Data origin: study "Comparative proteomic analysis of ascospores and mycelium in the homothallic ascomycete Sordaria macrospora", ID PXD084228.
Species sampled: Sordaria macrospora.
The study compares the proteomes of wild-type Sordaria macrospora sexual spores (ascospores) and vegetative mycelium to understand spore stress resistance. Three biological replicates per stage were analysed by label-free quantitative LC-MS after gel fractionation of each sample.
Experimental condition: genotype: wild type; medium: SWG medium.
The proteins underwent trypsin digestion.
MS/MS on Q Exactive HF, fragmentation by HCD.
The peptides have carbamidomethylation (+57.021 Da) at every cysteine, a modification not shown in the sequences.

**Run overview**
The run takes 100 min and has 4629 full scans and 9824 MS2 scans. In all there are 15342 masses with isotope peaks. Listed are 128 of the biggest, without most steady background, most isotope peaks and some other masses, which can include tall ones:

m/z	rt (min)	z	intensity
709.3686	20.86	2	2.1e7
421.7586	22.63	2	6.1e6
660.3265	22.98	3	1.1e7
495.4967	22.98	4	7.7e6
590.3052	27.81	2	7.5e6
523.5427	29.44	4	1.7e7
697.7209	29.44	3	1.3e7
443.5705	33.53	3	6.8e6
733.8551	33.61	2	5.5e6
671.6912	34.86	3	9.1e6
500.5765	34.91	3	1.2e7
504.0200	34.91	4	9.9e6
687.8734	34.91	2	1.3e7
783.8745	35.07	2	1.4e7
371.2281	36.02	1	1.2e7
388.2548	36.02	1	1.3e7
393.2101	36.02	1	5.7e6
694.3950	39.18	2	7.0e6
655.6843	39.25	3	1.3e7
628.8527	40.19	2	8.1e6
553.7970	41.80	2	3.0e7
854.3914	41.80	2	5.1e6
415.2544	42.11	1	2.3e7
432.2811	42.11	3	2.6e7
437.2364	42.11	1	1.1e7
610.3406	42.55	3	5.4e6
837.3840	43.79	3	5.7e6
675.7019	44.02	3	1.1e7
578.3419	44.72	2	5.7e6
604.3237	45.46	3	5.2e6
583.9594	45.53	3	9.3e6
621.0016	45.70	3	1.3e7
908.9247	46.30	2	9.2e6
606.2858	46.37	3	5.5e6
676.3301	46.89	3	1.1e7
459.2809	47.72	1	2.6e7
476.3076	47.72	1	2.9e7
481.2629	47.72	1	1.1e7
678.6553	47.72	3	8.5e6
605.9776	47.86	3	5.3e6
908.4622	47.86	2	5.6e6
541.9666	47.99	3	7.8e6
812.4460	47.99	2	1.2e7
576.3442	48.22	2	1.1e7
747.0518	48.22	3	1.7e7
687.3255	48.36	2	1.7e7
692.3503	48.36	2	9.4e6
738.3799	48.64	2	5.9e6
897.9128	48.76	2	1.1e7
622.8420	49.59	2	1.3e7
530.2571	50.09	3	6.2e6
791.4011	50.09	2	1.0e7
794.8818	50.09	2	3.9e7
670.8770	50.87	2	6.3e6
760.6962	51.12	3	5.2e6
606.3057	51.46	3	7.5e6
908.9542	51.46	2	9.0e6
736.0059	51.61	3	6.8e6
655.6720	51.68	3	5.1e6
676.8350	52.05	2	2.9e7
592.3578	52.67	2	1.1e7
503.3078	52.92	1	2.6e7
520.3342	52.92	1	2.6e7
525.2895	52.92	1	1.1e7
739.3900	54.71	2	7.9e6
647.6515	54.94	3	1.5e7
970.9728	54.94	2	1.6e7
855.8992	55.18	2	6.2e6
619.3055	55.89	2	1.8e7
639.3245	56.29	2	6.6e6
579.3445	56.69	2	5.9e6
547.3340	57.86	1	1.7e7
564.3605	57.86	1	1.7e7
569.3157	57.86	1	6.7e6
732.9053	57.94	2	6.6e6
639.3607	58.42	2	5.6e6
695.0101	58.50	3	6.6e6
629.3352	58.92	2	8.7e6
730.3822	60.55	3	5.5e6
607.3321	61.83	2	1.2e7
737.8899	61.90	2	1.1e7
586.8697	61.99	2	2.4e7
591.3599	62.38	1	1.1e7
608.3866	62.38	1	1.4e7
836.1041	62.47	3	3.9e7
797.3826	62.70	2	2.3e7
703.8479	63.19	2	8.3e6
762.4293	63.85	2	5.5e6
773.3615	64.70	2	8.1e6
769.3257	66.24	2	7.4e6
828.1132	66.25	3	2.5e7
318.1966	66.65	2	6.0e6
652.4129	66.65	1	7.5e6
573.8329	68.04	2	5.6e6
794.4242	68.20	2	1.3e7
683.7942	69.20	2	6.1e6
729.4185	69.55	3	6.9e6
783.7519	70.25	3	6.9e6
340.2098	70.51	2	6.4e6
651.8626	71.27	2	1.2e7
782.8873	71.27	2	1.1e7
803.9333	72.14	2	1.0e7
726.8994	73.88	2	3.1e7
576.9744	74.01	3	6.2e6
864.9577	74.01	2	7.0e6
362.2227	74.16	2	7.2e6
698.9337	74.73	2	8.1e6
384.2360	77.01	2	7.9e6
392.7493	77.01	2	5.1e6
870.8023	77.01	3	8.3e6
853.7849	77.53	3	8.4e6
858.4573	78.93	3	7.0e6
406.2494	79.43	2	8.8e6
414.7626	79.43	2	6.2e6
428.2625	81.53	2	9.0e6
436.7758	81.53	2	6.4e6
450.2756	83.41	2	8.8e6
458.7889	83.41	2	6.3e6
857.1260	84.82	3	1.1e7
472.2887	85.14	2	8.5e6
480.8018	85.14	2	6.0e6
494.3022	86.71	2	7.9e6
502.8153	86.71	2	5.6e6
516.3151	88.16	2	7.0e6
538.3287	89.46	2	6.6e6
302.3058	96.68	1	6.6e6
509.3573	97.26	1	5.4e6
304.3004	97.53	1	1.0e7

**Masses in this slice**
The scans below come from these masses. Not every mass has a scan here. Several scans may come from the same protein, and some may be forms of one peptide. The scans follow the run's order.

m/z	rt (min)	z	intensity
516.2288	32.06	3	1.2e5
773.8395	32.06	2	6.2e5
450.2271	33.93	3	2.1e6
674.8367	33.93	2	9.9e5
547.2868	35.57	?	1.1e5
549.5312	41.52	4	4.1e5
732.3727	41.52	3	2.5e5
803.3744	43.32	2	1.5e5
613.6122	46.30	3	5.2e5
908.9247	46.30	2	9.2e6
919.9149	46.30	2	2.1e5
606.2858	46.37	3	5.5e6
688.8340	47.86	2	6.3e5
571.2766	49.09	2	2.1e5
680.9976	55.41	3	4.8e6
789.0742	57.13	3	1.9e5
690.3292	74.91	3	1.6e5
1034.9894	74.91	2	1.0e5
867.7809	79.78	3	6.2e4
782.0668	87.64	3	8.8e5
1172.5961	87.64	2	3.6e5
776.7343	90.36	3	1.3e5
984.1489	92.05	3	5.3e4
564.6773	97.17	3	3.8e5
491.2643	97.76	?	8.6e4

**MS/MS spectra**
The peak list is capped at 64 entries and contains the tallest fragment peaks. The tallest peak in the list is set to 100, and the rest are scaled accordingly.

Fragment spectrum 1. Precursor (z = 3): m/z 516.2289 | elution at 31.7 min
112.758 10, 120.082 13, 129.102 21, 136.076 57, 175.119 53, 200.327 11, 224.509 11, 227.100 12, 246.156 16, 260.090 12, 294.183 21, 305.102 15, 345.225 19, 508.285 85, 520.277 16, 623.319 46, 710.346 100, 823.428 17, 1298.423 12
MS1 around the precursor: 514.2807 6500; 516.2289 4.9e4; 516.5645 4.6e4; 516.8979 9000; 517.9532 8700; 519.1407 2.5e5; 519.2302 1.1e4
Plausible peptides:
1) SGDEM[+15.9949]TSLSDYVAR (very strong)
Assignments:
112.758 10 (?), 120.082 13 (?), 129.102 21 (?), 136.076 57 (imm(Y)), 175.119 53 (y1), 200.327 11 (?), 224.509 11 (?), 227.100 12 (?), 246.156 16 (y2), 260.090 12 (b3), 294.183 21 (?), 305.102 15 (?), 345.225 19 (y3), 508.285 85 (y4), 520.277 16 (?), 623.319 46 (y5), 710.346 100 (y6), 823.428 17 (y7), 1298.423 12 (?)

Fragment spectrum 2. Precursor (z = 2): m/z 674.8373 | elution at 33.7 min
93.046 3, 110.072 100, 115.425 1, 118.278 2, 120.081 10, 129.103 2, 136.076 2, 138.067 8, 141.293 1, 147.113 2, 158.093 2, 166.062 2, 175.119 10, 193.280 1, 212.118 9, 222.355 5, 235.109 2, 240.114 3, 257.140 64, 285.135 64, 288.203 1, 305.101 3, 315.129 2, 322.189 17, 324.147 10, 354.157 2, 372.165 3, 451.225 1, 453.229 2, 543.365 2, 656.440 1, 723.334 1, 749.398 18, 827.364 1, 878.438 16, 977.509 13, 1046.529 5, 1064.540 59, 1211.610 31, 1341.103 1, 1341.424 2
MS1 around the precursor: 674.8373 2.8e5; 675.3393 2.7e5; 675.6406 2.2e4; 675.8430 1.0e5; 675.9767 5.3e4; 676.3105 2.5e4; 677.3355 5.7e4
Plausible peptides:
1) HFSVEGQLEFR (very strong)
Assignments:
93.046 3 (?), 110.072 100 (imm(H)), 115.425 1 (?), 118.278 2 (?), 120.081 10 (imm(F)), 129.103 2 (?), 136.076 2 (?), 138.067 8 (?), 141.293 1 (?), 147.113 2 (?), 158.093 2 (y1-NH3), 166.062 2 (?), 175.119 10 (y1), 193.280 1 (?), 212.118 9 (?), 222.355 5 (?), 235.109 2 (internal FS), 240.114 3 (?), 257.140 64 (a2), 285.135 64 (b2), 288.203 1 (?), 305.101 3 (?), 315.129 2 (internal EGQ), 322.189 17 (y2), 324.147 10 (?), 354.157 2 (b3-H2O), 372.165 3 (b3), 451.225 1 (?), 453.229 2 (b4-H2O), 543.365 2 (?), 656.440 1 (?), 723.334 1 (?), 749.398 18 (y6), 827.364 1 (?), 878.438 16 (y7), 977.509 13 (y8), 1046.529 5 (y9-H2O), 1064.540 59 (y9), 1211.610 31 (y10), 1341.103 1 (?), 1341.424 2 (?)

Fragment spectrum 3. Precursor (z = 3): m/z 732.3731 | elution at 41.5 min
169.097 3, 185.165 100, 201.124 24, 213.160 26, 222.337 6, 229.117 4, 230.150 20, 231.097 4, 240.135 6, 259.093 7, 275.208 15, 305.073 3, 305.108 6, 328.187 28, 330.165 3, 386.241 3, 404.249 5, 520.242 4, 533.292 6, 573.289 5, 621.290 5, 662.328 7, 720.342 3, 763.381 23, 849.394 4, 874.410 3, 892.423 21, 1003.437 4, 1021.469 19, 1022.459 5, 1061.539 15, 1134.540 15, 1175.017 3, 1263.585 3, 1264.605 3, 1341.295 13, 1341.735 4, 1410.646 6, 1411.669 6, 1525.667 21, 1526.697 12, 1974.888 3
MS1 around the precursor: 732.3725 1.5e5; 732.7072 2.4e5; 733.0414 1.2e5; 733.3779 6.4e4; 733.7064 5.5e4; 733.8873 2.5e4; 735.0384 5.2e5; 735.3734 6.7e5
Plausible peptides:
1) LVDITKDFELEETEEEKK (very strong)
Assignments:
169.097 3 (?), 185.165 100 (a2), 201.124 24 (internal DI-CO), 213.160 26 (b2), 222.337 6 (?), 229.117 4 (internal DI), 230.150 20 (internal TK), 231.097 4 (internal ET), 240.135 6 (?), 259.093 7 (internal EE), 275.208 15 (y2), 305.073 3 (?), 305.108 6 (?), 328.187 28 (b3), 330.165 3 (internal DIT), 386.241 3 (y3-H2O), 404.249 5 (y3), 520.242 4 (internal KDFE), 533.292 6 (y4), 573.289 5 (?), 621.290 5 (?), 662.328 7 (y5), 720.342 3 (?), 763.381 23 (y6), 849.394 4 (?), 874.410 3 (y7-H2O), 892.423 21 (y7), 1003.437 4 (?), 1021.469 19 (y8), 1022.459 5 (?), 1061.539 15 (b9), 1134.540 15 (y9), 1175.017 3 (?), 1263.585 3 (y10), 1264.605 3 (?), 1341.295 13 (?), 1341.735 4 (?), 1410.646 6 (y11), 1411.669 6 (?), 1525.667 21 (y12), 1526.697 12 (?), 1974.888 3 (?)

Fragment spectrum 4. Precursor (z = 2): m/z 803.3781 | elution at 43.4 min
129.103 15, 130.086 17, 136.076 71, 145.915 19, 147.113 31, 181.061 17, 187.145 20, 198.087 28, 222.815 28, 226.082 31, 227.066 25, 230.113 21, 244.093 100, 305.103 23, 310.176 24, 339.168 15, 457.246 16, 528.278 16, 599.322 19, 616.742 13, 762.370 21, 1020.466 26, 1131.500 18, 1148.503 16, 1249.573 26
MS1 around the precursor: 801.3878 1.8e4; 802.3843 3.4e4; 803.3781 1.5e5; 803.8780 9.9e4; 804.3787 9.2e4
Plausible peptides:
1) QDITQEEYAAFYK (very strong)
Assignments:
129.103 15 (y1-H2O), 130.086 17 (y1-NH3), 136.076 71 (imm(Y)), 145.915 19 (?), 147.113 31 (y1), 181.061 17 (?), 187.145 20 (?), 198.087 28 (?), 222.815 28 (?), 226.082 31 (b2-H2O), 227.066 25 (b2-NH3), 230.113 21 (internal TQ), 244.093 100 (b2), 305.103 23 (?), 310.176 24 (y2), 339.168 15 (b3-H2O), 457.246 16 (y3), 528.278 16 (y4), 599.322 19 (y5), 616.742 13 (?), 762.370 21 (y6), 1020.466 26 (y8), 1131.500 18 (b10-H2O), 1148.503 16 (?), 1249.573 26 (y10)

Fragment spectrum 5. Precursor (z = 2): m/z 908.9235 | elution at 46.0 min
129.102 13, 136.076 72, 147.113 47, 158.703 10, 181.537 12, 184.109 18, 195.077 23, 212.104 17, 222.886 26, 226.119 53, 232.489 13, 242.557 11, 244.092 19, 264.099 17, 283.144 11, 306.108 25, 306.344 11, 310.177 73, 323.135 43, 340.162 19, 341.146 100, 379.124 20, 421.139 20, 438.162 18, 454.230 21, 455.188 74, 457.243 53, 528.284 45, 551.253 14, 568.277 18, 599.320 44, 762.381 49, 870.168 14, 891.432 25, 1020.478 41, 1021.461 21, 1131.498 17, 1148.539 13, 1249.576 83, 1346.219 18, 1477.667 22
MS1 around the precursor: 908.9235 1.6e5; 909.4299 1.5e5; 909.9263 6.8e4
Compared with scan 4, this peptide measures about 211.09 Da heavier. Shared peaks include scan 4's y1, y2, y3, y4, y5, y6, y8 and y10. Moved by the same mass: scan 4's b2 to 455.188 (b4 here).
Plausible peptides:
1) NPQDITQEEYAAFYK (very strong)
Assignments:
129.102 13 (y1-H2O), 136.076 72 (imm(Y)), 147.113 47 (y1), 158.703 10 (?), 181.537 12 (?), 184.109 18 (a2), 195.077 23 (b2-NH3), 212.104 17 (b2), 222.886 26 (?), 226.119 53 (internal PQ), 232.489 13 (?), 242.557 11 (?), 244.092 19 (internal QD), 264.099 17 (?), 283.144 11 (?), 306.108 25 (?), 306.344 11 (?), 310.177 73 (y2), 323.135 43 (b3-NH3), 340.162 19 (b3), 341.146 100 (internal PQD), 379.124 20 (?), 421.139 20 (?), 438.162 18 (b4-NH3), 454.230 21 (internal PQDI), 455.188 74 (b4), 457.243 53 (y3), 528.284 45 (y4), 551.253 14 (b5-NH3), 568.277 18 (b5), 599.320 44 (y5), 762.381 49 (y6), 870.168 14 (?), 891.432 25 (y7), 1020.478 41 (y8), 1021.461 21 (?), 1131.498 17 (y9-NH3), 1148.539 13 (y9), 1249.576 83 (y10), 1346.219 18 (?), 1477.667 22 (y12)

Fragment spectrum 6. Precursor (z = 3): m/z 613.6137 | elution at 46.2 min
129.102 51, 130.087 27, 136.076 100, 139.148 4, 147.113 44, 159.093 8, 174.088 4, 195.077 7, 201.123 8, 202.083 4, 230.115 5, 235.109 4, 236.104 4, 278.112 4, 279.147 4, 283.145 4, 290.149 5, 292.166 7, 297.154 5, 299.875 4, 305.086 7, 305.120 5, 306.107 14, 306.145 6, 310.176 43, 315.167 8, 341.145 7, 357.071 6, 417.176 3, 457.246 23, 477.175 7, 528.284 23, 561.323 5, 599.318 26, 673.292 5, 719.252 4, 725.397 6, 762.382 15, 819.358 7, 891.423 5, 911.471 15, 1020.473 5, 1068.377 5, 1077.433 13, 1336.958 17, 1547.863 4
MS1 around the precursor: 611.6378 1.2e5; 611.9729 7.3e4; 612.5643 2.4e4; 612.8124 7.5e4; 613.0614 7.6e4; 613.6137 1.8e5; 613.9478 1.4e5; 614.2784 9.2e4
Relative to scan 5, this peptide measures about 21.99 Da heavier. The peaks in common include scan 5's y1, y2, y3, y4, y5, y6, y7 and y8. Shifted by that mass: scan 5's b4 to 477.175.
Plausible peptides:
1) NPQDITQEEYAAFYK plus a sodium ion in place of a proton (+21.982 Da), site not determined (strong)
Assignments:
129.102 51 (y1-H2O), 130.087 27 (y1-NH3), 136.076 100 (imm(Y)), 139.148 4 (?), 147.113 44 (y1), 159.093 8 (?), 174.088 4 (?), 195.077 7 (b2-NH3), 201.123 8 (?), 202.083 4 (?), 230.115 5 (internal TQ), 235.109 4 (internal YA), 236.104 4 (?), 278.112 4 (?), 279.147 4 (?), 283.145 4 (?), 290.149 5 (internal AAF), 292.166 7 (y2-H2O), 297.154 5 (?), 299.875 4 (?), 305.086 7 (?), 305.120 5 (?), 306.107 14 (?), 306.145 6 (internal YAA), 310.176 43 (y2), 315.167 8 (?), 341.145 7 (?), 357.071 6 (?), 417.176 3 (?), 457.246 23 (y3), 477.175 7 (b4), 528.284 23 (y4), 561.323 5 (?), 599.318 26 (y5), 673.292 5 (b6-H2O), 719.252 4 (?), 725.397 6 (?), 762.382 15 (y6), 819.358 7 (b7), 891.423 5 (y7), 911.471 15 (?), 1020.473 5 (y8), 1068.377 5 (?), 1077.433 13 (b9), 1336.958 17 (?), 1547.863 4 (?)

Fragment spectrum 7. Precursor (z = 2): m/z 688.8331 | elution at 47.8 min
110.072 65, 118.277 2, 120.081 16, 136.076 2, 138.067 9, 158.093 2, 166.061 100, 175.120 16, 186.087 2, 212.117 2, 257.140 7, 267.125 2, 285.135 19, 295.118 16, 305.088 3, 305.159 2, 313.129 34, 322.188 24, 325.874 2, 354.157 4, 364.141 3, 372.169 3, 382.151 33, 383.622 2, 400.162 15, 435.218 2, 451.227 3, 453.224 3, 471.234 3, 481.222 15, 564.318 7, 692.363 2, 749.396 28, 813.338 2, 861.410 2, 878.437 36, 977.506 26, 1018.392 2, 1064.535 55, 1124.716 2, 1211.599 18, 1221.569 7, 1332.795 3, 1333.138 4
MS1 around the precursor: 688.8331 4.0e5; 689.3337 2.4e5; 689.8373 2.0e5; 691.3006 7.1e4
Relative to scan 2, this peptide measures about 27.99 Da heavier. Shared peaks include that scan's y1, y2, y6, y7, y8, y9 and y10. Moved by the same mass: scan 2's b2 to 313.129, b3 to 400.162.
Plausible peptides:
1) [+27.9949]-HFSVEGQLEFR (strong)
Assignments:
110.072 65 (imm(H)), 118.277 2 (?), 120.081 16 (imm(F)), 136.076 2 (?), 138.067 9 (a1), 158.093 2 (y1-NH3), 166.061 100 (b1), 175.120 16 (y1), 186.087 2 (internal GQ), 212.117 2 (?), 257.140 7 (?), 267.125 2 (?), 285.135 19 (a2), 295.118 16 (b2-H2O), 305.088 3 (?), 305.159 2 (y2-NH3), 313.129 34 (b2), 322.188 24 (y2), 325.874 2 (?), 354.157 4 (?), 364.141 3 (?), 372.169 3 (a3), 382.151 33 (b3-H2O), 383.622 2 (?), 400.162 15 (b3), 435.218 2 (?), 451.227 3 (y3), 453.224 3 (?), 471.234 3 (?), 481.222 15 (b4-H2O), 564.318 7 (y4), 692.363 2 (y5), 749.396 28 (y6), 813.338 2 (?), 861.410 2 (y7-NH3), 878.437 36 (y7), 977.506 26 (y8), 1018.392 2 (?), 1064.535 55 (y9), 1124.716 2 (?), 1211.599 18 (y10), 1221.569 7 (?), 1332.795 3 (?), 1333.138 4 (?)

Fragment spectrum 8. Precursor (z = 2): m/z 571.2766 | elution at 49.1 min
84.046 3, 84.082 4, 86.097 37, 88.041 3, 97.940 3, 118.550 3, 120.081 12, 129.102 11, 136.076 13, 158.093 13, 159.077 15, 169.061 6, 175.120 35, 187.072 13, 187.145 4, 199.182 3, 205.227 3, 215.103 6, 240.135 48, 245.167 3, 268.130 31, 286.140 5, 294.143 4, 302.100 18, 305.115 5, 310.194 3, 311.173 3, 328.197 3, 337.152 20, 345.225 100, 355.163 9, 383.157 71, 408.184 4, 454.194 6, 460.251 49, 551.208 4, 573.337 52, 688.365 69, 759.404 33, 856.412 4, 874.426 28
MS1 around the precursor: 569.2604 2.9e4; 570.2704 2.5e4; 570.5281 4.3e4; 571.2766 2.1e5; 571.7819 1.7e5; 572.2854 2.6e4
Plausible peptides: no reliable match

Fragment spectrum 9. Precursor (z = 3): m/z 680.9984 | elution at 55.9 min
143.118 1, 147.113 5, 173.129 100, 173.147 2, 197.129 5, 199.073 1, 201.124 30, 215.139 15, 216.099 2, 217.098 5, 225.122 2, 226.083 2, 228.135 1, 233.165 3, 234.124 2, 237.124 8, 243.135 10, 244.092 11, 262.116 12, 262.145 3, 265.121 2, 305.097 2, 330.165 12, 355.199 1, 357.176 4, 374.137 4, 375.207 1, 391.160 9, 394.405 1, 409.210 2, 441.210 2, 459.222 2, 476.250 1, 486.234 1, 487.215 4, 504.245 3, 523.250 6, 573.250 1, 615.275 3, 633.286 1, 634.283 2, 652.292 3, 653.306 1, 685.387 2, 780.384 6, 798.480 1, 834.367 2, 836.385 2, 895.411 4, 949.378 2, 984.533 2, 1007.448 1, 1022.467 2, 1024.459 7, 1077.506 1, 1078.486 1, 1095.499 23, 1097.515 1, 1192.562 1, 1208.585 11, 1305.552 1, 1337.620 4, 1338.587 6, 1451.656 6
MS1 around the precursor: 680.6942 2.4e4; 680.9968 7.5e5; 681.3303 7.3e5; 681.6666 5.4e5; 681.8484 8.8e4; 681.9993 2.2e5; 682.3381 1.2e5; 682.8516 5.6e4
Plausible peptides:
1) SLELFNEIAEDKENFDK (very strong)
Assignments:
143.118 1 (?), 147.113 5 (y1), 173.129 100 (a2), 173.147 2 (?), 197.129 5 (?), 199.073 1 (?), 201.124 30 (b2), 215.139 15 (internal LE-CO), 216.099 2 (internal NE-CO), 217.098 5 (?), 225.122 2 (internal LE-H2O), 226.083 2 (internal NE-H2O), 228.135 1 (?), 233.165 3 (?), 234.124 2 (internal FN-CO), 237.124 8 (?), 243.135 10 (internal LE), 244.092 11 (internal NE), 262.116 12 (internal FN), 262.145 3 (y2), 265.121 2 (?), 305.097 2 (?), 330.165 12 (b3), 355.199 1 (?), 357.176 4 (internal NEI), 374.137 4 (?), 375.207 1 (?), 391.160 9 (internal FNE), 394.405 1 (?), 409.210 2 (y3), 441.210 2 (?), 459.222 2 (?), 476.250 1 (?), 486.234 1 (?), 487.215 4 (internal DKEN), 504.245 3 (internal ELFN), 523.250 6 (y4), 573.250 1 (?), 615.275 3 (?), 633.286 1 (?), 634.283 2 (y5-H2O), 652.292 3 (y5), 653.306 1 (?), 685.387 2 (?), 780.384 6 (y6), 798.480 1 (?), 834.367 2 (?), 836.385 2 (?), 895.411 4 (y7), 949.378 2 (?), 984.533 2 (?), 1007.448 1 (y8-NH3), 1022.467 2 (?), 1024.459 7 (y8), 1077.506 1 (y9-H2O), 1078.486 1 (y9-NH3), 1095.499 23 (y9), 1097.515 1 (?), 1192.562 1 (?), 1208.585 11 (y10), 1305.552 1 (?), 1337.620 4 (y11), 1338.587 6 (?), 1451.656 6 (y12)

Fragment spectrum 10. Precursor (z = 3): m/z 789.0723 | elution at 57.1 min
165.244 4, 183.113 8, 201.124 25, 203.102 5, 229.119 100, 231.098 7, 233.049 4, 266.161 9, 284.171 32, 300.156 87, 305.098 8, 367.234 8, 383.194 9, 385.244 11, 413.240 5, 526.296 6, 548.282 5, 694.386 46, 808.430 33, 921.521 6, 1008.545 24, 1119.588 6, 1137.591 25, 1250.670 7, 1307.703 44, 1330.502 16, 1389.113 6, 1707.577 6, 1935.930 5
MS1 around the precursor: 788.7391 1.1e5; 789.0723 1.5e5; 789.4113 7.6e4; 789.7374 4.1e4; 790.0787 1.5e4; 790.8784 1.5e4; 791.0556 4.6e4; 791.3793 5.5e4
Plausible peptides:
1) LDAITEGDELGIESINPAEIHK via the M+1 peak (very strong)
Assignments:
165.244 4 (?), 183.113 8 (?), 201.124 25 (a2), 203.102 5 (internal TE-CO), 229.119 100 (b2), 231.098 7 (internal TE), 233.049 4 (?), 266.161 9 (y2-H2O), 284.171 32 (y2), 300.156 87 (b3), 305.098 8 (?), 367.234 8 (?), 383.194 9 (?), 385.244 11 (a4), 413.240 5 (b4), 526.296 6 (y4), 548.282 5 (internal PAEIH), 694.386 46 (y6), 808.430 33 (y7), 921.521 6 (y8), 1008.545 24 (y9), 1119.588 6 (y10-H2O), 1137.591 25 (y10), 1250.670 7 (y11), 1307.703 44 (y12), 1330.502 16 (?), 1389.113 6 (?), 1707.577 6 (?), 1935.930 5 (?)

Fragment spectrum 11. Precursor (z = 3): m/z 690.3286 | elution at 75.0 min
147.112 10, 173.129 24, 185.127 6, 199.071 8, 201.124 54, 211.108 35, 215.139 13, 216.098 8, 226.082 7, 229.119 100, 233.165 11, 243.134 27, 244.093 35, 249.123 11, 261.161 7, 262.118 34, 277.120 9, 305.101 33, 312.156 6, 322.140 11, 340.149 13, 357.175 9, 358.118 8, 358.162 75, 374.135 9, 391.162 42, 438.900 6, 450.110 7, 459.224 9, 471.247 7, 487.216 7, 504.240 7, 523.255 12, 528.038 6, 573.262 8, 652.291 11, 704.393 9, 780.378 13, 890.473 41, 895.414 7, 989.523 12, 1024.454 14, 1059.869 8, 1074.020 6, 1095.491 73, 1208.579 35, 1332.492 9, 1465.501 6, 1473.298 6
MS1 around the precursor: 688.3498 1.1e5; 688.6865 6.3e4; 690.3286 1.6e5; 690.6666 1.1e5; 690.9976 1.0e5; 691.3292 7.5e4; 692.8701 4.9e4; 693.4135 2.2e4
Relative to scan 9, this peptide measures about 27.99 Da heavier. Recurring here: scan 9's y1, y4, y5, y6, y7, y8, y9 and y10. Shifted by that mass: that scan's b2 to 229.119, b3 to 358.162.
Plausible peptides:
1) [+27.9949]-SLELFNEIAEDKENFDK (strong)
Assignments:
147.112 10 (y1), 173.129 24 (?), 185.127 6 (internal IA), 199.071 8 (?), 201.124 54 (a2), 211.108 35 (b2-H2O), 215.139 13 (internal LE-CO), 216.098 8 (internal NE-CO), 226.082 7 (internal NE-H2O), 229.119 100 (b2), 233.165 11 (internal LF-CO), 243.134 27 (internal LE), 244.093 35 (internal NE), 249.123 11 (?), 261.161 7 (internal LF), 262.118 34 (internal FN), 277.120 9 (?), 305.101 33 (?), 312.156 6 (?), 322.140 11 (?), 340.149 13 (b3-H2O), 357.175 9 (internal NEI), 358.118 8 (?), 358.162 75 (b3), 374.135 9 (?), 391.162 42 (internal FNE), 438.900 6 (?), 450.110 7 (?), 459.224 9 (?), 471.247 7 (b4), 487.216 7 (internal DKEN), 504.240 7 (?), 523.255 12 (y4), 528.038 6 (?), 573.262 8 (?), 652.291 11 (y5), 704.393 9 (?), 780.378 13 (y6), 890.473 41 (?), 895.414 7 (y7), 989.523 12 (?), 1024.454 14 (y8), 1059.869 8 (?), 1074.020 6 (?), 1095.491 73 (y9), 1208.579 35 (y10), 1332.492 9 (?), 1465.501 6 (?), 1473.298 6 (?)

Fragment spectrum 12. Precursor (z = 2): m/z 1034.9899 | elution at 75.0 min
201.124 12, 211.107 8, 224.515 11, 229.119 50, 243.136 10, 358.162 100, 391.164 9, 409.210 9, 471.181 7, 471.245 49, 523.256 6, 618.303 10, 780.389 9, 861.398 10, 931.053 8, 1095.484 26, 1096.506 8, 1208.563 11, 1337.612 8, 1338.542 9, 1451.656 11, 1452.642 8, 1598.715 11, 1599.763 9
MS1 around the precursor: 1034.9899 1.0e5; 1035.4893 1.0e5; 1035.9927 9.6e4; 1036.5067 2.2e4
Same neutral mass as scan 11, in a different charge state and at about the same time. Recurring here: that scan's b2, b3, b4, y4, y6, y9 and y10.
Plausible peptides:
1) [+27.9949]-SLELFNEIAEDKENFDK (strong)
Assignments:
201.124 12 (a2), 211.107 8 (b2-H2O), 224.515 11 (?), 229.119 50 (b2), 243.136 10 (internal LE), 358.162 100 (b3), 391.164 9 (internal FNE), 409.210 9 (y3), 471.181 7 (?), 471.245 49 (b4), 523.256 6 (y4), 618.303 10 (b5), 780.389 9 (y6), 861.398 10 (b7), 931.053 8 (?), 1095.484 26 (y9), 1096.506 8 (?), 1208.563 11 (y10), 1337.612 8 (y11), 1338.542 9 (?), 1451.656 11 (y12), 1452.642 8 (?), 1598.715 11 (y13), 1599.763 9 (?)

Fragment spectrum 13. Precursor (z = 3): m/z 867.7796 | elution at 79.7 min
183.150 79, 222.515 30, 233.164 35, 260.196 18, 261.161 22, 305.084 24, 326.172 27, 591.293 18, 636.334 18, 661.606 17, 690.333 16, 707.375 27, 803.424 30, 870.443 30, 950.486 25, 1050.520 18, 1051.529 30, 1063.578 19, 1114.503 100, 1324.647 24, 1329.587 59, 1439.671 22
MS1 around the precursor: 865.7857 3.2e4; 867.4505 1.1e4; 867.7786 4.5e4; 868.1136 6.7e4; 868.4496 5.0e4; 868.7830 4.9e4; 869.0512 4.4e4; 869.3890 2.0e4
Plausible peptides:
1) EKGFEVLFLVDPIDEYAM[+15.9949]TQLK (very strong)
Assignments:
183.150 79 (?), 222.515 30 (?), 233.164 35 (internal LF-CO), 260.196 18 (y2), 261.161 22 (internal LF), 305.084 24 (?), 326.172 27 (internal DPI), 591.293 18 (?), 636.334 18 (y5), 661.606 17 (?), 690.333 16 (b6), 707.375 27 (y6), 803.424 30 (b7), 870.443 30 (y7), 950.486 25 (b8), 1050.520 18 (?), 1051.529 30 (?), 1063.578 19 (b9), 1114.503 100 (y9), 1324.647 24 (y11), 1329.587 59 (?), 1439.671 22 (y12)

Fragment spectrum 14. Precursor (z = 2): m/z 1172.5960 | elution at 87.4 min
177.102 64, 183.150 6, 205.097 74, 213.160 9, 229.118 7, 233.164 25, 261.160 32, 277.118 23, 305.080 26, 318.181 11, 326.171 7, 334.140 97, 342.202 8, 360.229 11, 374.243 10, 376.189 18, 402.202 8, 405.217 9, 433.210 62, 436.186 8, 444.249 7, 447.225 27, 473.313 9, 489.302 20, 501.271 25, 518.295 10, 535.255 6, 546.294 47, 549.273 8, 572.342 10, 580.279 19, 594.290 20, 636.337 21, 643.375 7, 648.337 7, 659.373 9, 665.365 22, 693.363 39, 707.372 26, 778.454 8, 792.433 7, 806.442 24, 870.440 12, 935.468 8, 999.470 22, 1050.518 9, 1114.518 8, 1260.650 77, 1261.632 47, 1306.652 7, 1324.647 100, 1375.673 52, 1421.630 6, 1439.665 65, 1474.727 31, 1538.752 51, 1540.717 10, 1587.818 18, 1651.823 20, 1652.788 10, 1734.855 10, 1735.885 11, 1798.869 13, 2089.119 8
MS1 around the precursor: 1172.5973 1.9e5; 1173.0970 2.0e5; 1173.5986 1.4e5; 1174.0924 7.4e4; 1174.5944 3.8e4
Compared with scan 13, the neutral mass is about 257.14 Da lighter. The peaks in common include that scan's y5, y6, y7, y9, y11 and y12. Moved by the same mass: scan 13's b7 to 546.294 (b5 here), b9 to 806.442 (b7 here).
Plausible peptides:
1) GFEVLFLVDPIDEYAM[+15.9949]TQLK (very strong)
Assignments:
177.102 64 (a2), 183.150 6 (?), 205.097 74 (b2), 213.160 9 (internal VL), 229.118 7 (internal EV), 233.164 25 (internal LF-CO), 261.160 32 (internal LF), 277.118 23 (internal FE), 305.080 26 (?), 318.181 11 (?), 326.171 7 (internal DPI), 334.140 97 (b3), 342.202 8 (internal EVL), 360.229 11 (internal VLF), 374.243 10 (internal LFL), 376.189 18 (internal FEV), 402.202 8 (?), 405.217 9 (?), 433.210 62 (b4), 436.186 8 (?), 444.249 7 (?), 447.225 27 (?), 473.313 9 (internal VLFL), 489.302 20 (y4), 501.271 25 (?), 518.295 10 (a5), 535.255 6 (?), 546.294 47 (b5), 549.273 8 (?), 572.342 10 (y5-CH4SO), 580.279 19 (?), 594.290 20 (?), 636.337 21 (y5), 643.375 7 (y6-CH4SO), 648.337 7 (?), 659.373 9 (?), 665.365 22 (a6), 693.363 39 (b6), 707.372 26 (y6), 778.454 8 (a7), 792.433 7 (?), 806.442 24 (b7), 870.440 12 (y7), 935.468 8 (?), 999.470 22 (y8), 1050.518 9 (?), 1114.518 8 (y9), 1260.650 77 (y11-CH4SO), 1261.632 47 (?), 1306.652 7 (y11-H2O), 1324.647 100 (y11), 1375.673 52 (y12-CH4SO), 1421.630 6 (?), 1439.665 65 (y12), 1474.727 31 (b13), 1538.752 51 (y13), 1540.717 10 (?), 1587.818 18 (y14-CH4SO), 1651.823 20 (y14), 1652.788 10 (?), 1734.855 10 (?), 1735.885 11 (?), 1798.869 13 (y15), 2089.119 8 (?)

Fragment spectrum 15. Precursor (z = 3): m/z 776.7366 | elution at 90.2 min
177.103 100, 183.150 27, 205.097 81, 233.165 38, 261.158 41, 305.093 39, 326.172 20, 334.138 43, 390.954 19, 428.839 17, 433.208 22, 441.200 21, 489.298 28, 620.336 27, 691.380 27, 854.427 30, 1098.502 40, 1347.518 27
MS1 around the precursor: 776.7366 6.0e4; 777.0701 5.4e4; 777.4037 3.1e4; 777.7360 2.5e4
Against scan 14, this peptide measures about 15.99 Da lighter. Shared peaks include that scan's b2, b3, b4 and y4. Shifted by that mass: scan 14's y5 to 620.336, y6 to 691.380.
Plausible peptides:
1) GFEVLFLVDPIDEYAMTQLK (strong)
Assignments:
177.103 100 (a2), 183.150 27 (?), 205.097 81 (b2), 233.165 38 (internal LF-CO), 261.158 41 (internal LF), 305.093 39 (?), 326.172 20 (?), 334.138 43 (b3), 390.954 19 (?), 428.839 17 (?), 433.208 22 (b4), 441.200 21 (?), 489.298 28 (y4), 620.336 27 (y5), 691.380 27 (y6), 854.427 30 (y7), 1098.502 40 (y9), 1347.518 27 (?)

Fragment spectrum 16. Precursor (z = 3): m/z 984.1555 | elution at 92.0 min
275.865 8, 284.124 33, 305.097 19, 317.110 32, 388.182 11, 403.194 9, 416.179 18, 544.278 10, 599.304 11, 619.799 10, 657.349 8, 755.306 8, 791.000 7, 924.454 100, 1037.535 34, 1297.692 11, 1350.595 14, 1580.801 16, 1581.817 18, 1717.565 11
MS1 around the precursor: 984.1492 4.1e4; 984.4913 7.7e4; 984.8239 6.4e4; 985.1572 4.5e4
Plausible peptides:
1) DSNVLGDADPSSVLPADFIIPFENVYR (weak)
Assignments:
275.865 8 (?), 284.124 33 (internal ADP), 305.097 19 (?), 317.110 32 (b3), 388.182 11 (a4), 403.194 9 (?), 416.179 18 (b4), 544.278 10 (internal PADFI), 599.304 11 (?), 619.799 10 (?), 657.349 8 (?), 755.306 8 (b8-NH3), 791.000 7 (?), 924.454 100 (y7), 1037.535 34 (y8), 1297.692 11 (y10), 1350.595 14 (?), 1580.801 16 (y13), 1581.817 18 (y13 M+1), 1717.565 11 (?)

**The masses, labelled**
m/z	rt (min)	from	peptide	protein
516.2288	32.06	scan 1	SGDEM[+15.9949]TSLSDYVAR	Histidine kinase/HSP90-like ATPase domain-containing protein (A0A8S8ZWW4)
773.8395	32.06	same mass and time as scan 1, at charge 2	SGDEM[+15.9949]TSLSDYVAR	Histidine kinase/HSP90-like ATPase domain-containing protein (A0A8S8ZWW4)
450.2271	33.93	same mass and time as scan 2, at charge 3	HFSVEGQLEFR	Histidine kinase/HSP90-like ATPase domain-containing protein (A0A8S8ZWW4)
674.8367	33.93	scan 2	HFSVEGQLEFR	Histidine kinase/HSP90-like ATPase domain-containing protein (A0A8S8ZWW4)
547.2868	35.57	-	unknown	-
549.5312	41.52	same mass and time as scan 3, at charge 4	LVDITKDFELEETEEEKK	Histidine kinase/HSP90-like ATPase domain-containing protein (A0A8S8ZWW4)
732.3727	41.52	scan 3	LVDITKDFELEETEEEKK	Histidine kinase/HSP90-like ATPase domain-containing protein (A0A8S8ZWW4)
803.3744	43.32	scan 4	QDITQEEYAAFYK	Histidine kinase/HSP90-like ATPase domain-containing protein (A0A8S8ZWW4)
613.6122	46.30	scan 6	NPQDITQEEYAAFYK with a sodium ion in place of a proton (+21.982 Da) (unlocalised)	Histidine kinase/HSP90-like ATPase domain-containing protein (A0A8S8ZWW4)
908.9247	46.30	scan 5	NPQDITQEEYAAFYK	Histidine kinase/HSP90-like ATPase domain-containing protein (A0A8S8ZWW4)
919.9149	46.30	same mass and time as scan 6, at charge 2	NPQDITQEEYAAFYK and a sodium ion in place of a proton (+21.982 Da), position not fixed by the fragments	Histidine kinase/HSP90-like ATPase domain-containing protein (A0A8S8ZWW4)
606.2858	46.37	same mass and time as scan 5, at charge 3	NPQDITQEEYAAFYK	Histidine kinase/HSP90-like ATPase domain-containing protein (A0A8S8ZWW4)
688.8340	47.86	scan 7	[+27.9949]-HFSVEGQLEFR	Histidine kinase/HSP90-like ATPase domain-containing protein (A0A8S8ZWW4)
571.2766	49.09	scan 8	unknown	-
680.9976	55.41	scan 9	SLELFNEIAEDKENFDK	Histidine kinase/HSP90-like ATPase domain-containing protein (A0A8S8ZWW4)
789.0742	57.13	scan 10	LDAITEGDELGIESINPAEIHK via the M+1 peak	Helicase-like protein (A0A8S8ZWK9)
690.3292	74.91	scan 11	[+27.9949]-SLELFNEIAEDKENFDK	Histidine kinase/HSP90-like ATPase domain-containing protein (A0A8S8ZWW4)
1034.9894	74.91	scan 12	[+27.9949]-SLELFNEIAEDKENFDK	Histidine kinase/HSP90-like ATPase domain-containing protein (A0A8S8ZWW4)
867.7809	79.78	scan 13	EKGFEVLFLVDPIDEYAM[+15.9949]TQLK	Histidine kinase/HSP90-like ATPase domain-containing protein (A0A8S8ZWW4)
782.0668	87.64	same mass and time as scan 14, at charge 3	GFEVLFLVDPIDEYAM[+15.9949]TQLK	Histidine kinase/HSP90-like ATPase domain-containing protein (A0A8S8ZWW4)
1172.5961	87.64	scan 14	GFEVLFLVDPIDEYAM[+15.9949]TQLK	Histidine kinase/HSP90-like ATPase domain-containing protein (A0A8S8ZWW4)
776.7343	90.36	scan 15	GFEVLFLVDPIDEYAMTQLK	Histidine kinase/HSP90-like ATPase domain-containing protein (A0A8S8ZWW4)
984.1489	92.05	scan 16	DSNVLGDADPSSVLPADFIIPFENVYR (uncertain)	Helicase-like protein (A0A8S8ZWK9), if the peptide is right
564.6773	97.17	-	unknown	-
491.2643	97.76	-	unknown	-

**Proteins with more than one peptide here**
- Scans 1, 2, 3, 4, 5, 6, 7, 9, 11, 12, 13, 14 and 15: 8 peptides of Histidine kinase/HSP90-like ATPase domain-containing protein (SMACR_04445, A0A8S8ZWW4). These scans cover residues 279-293, 307-317, 399-415, 449-462, 492-513 and 520-537 of its 708 residues.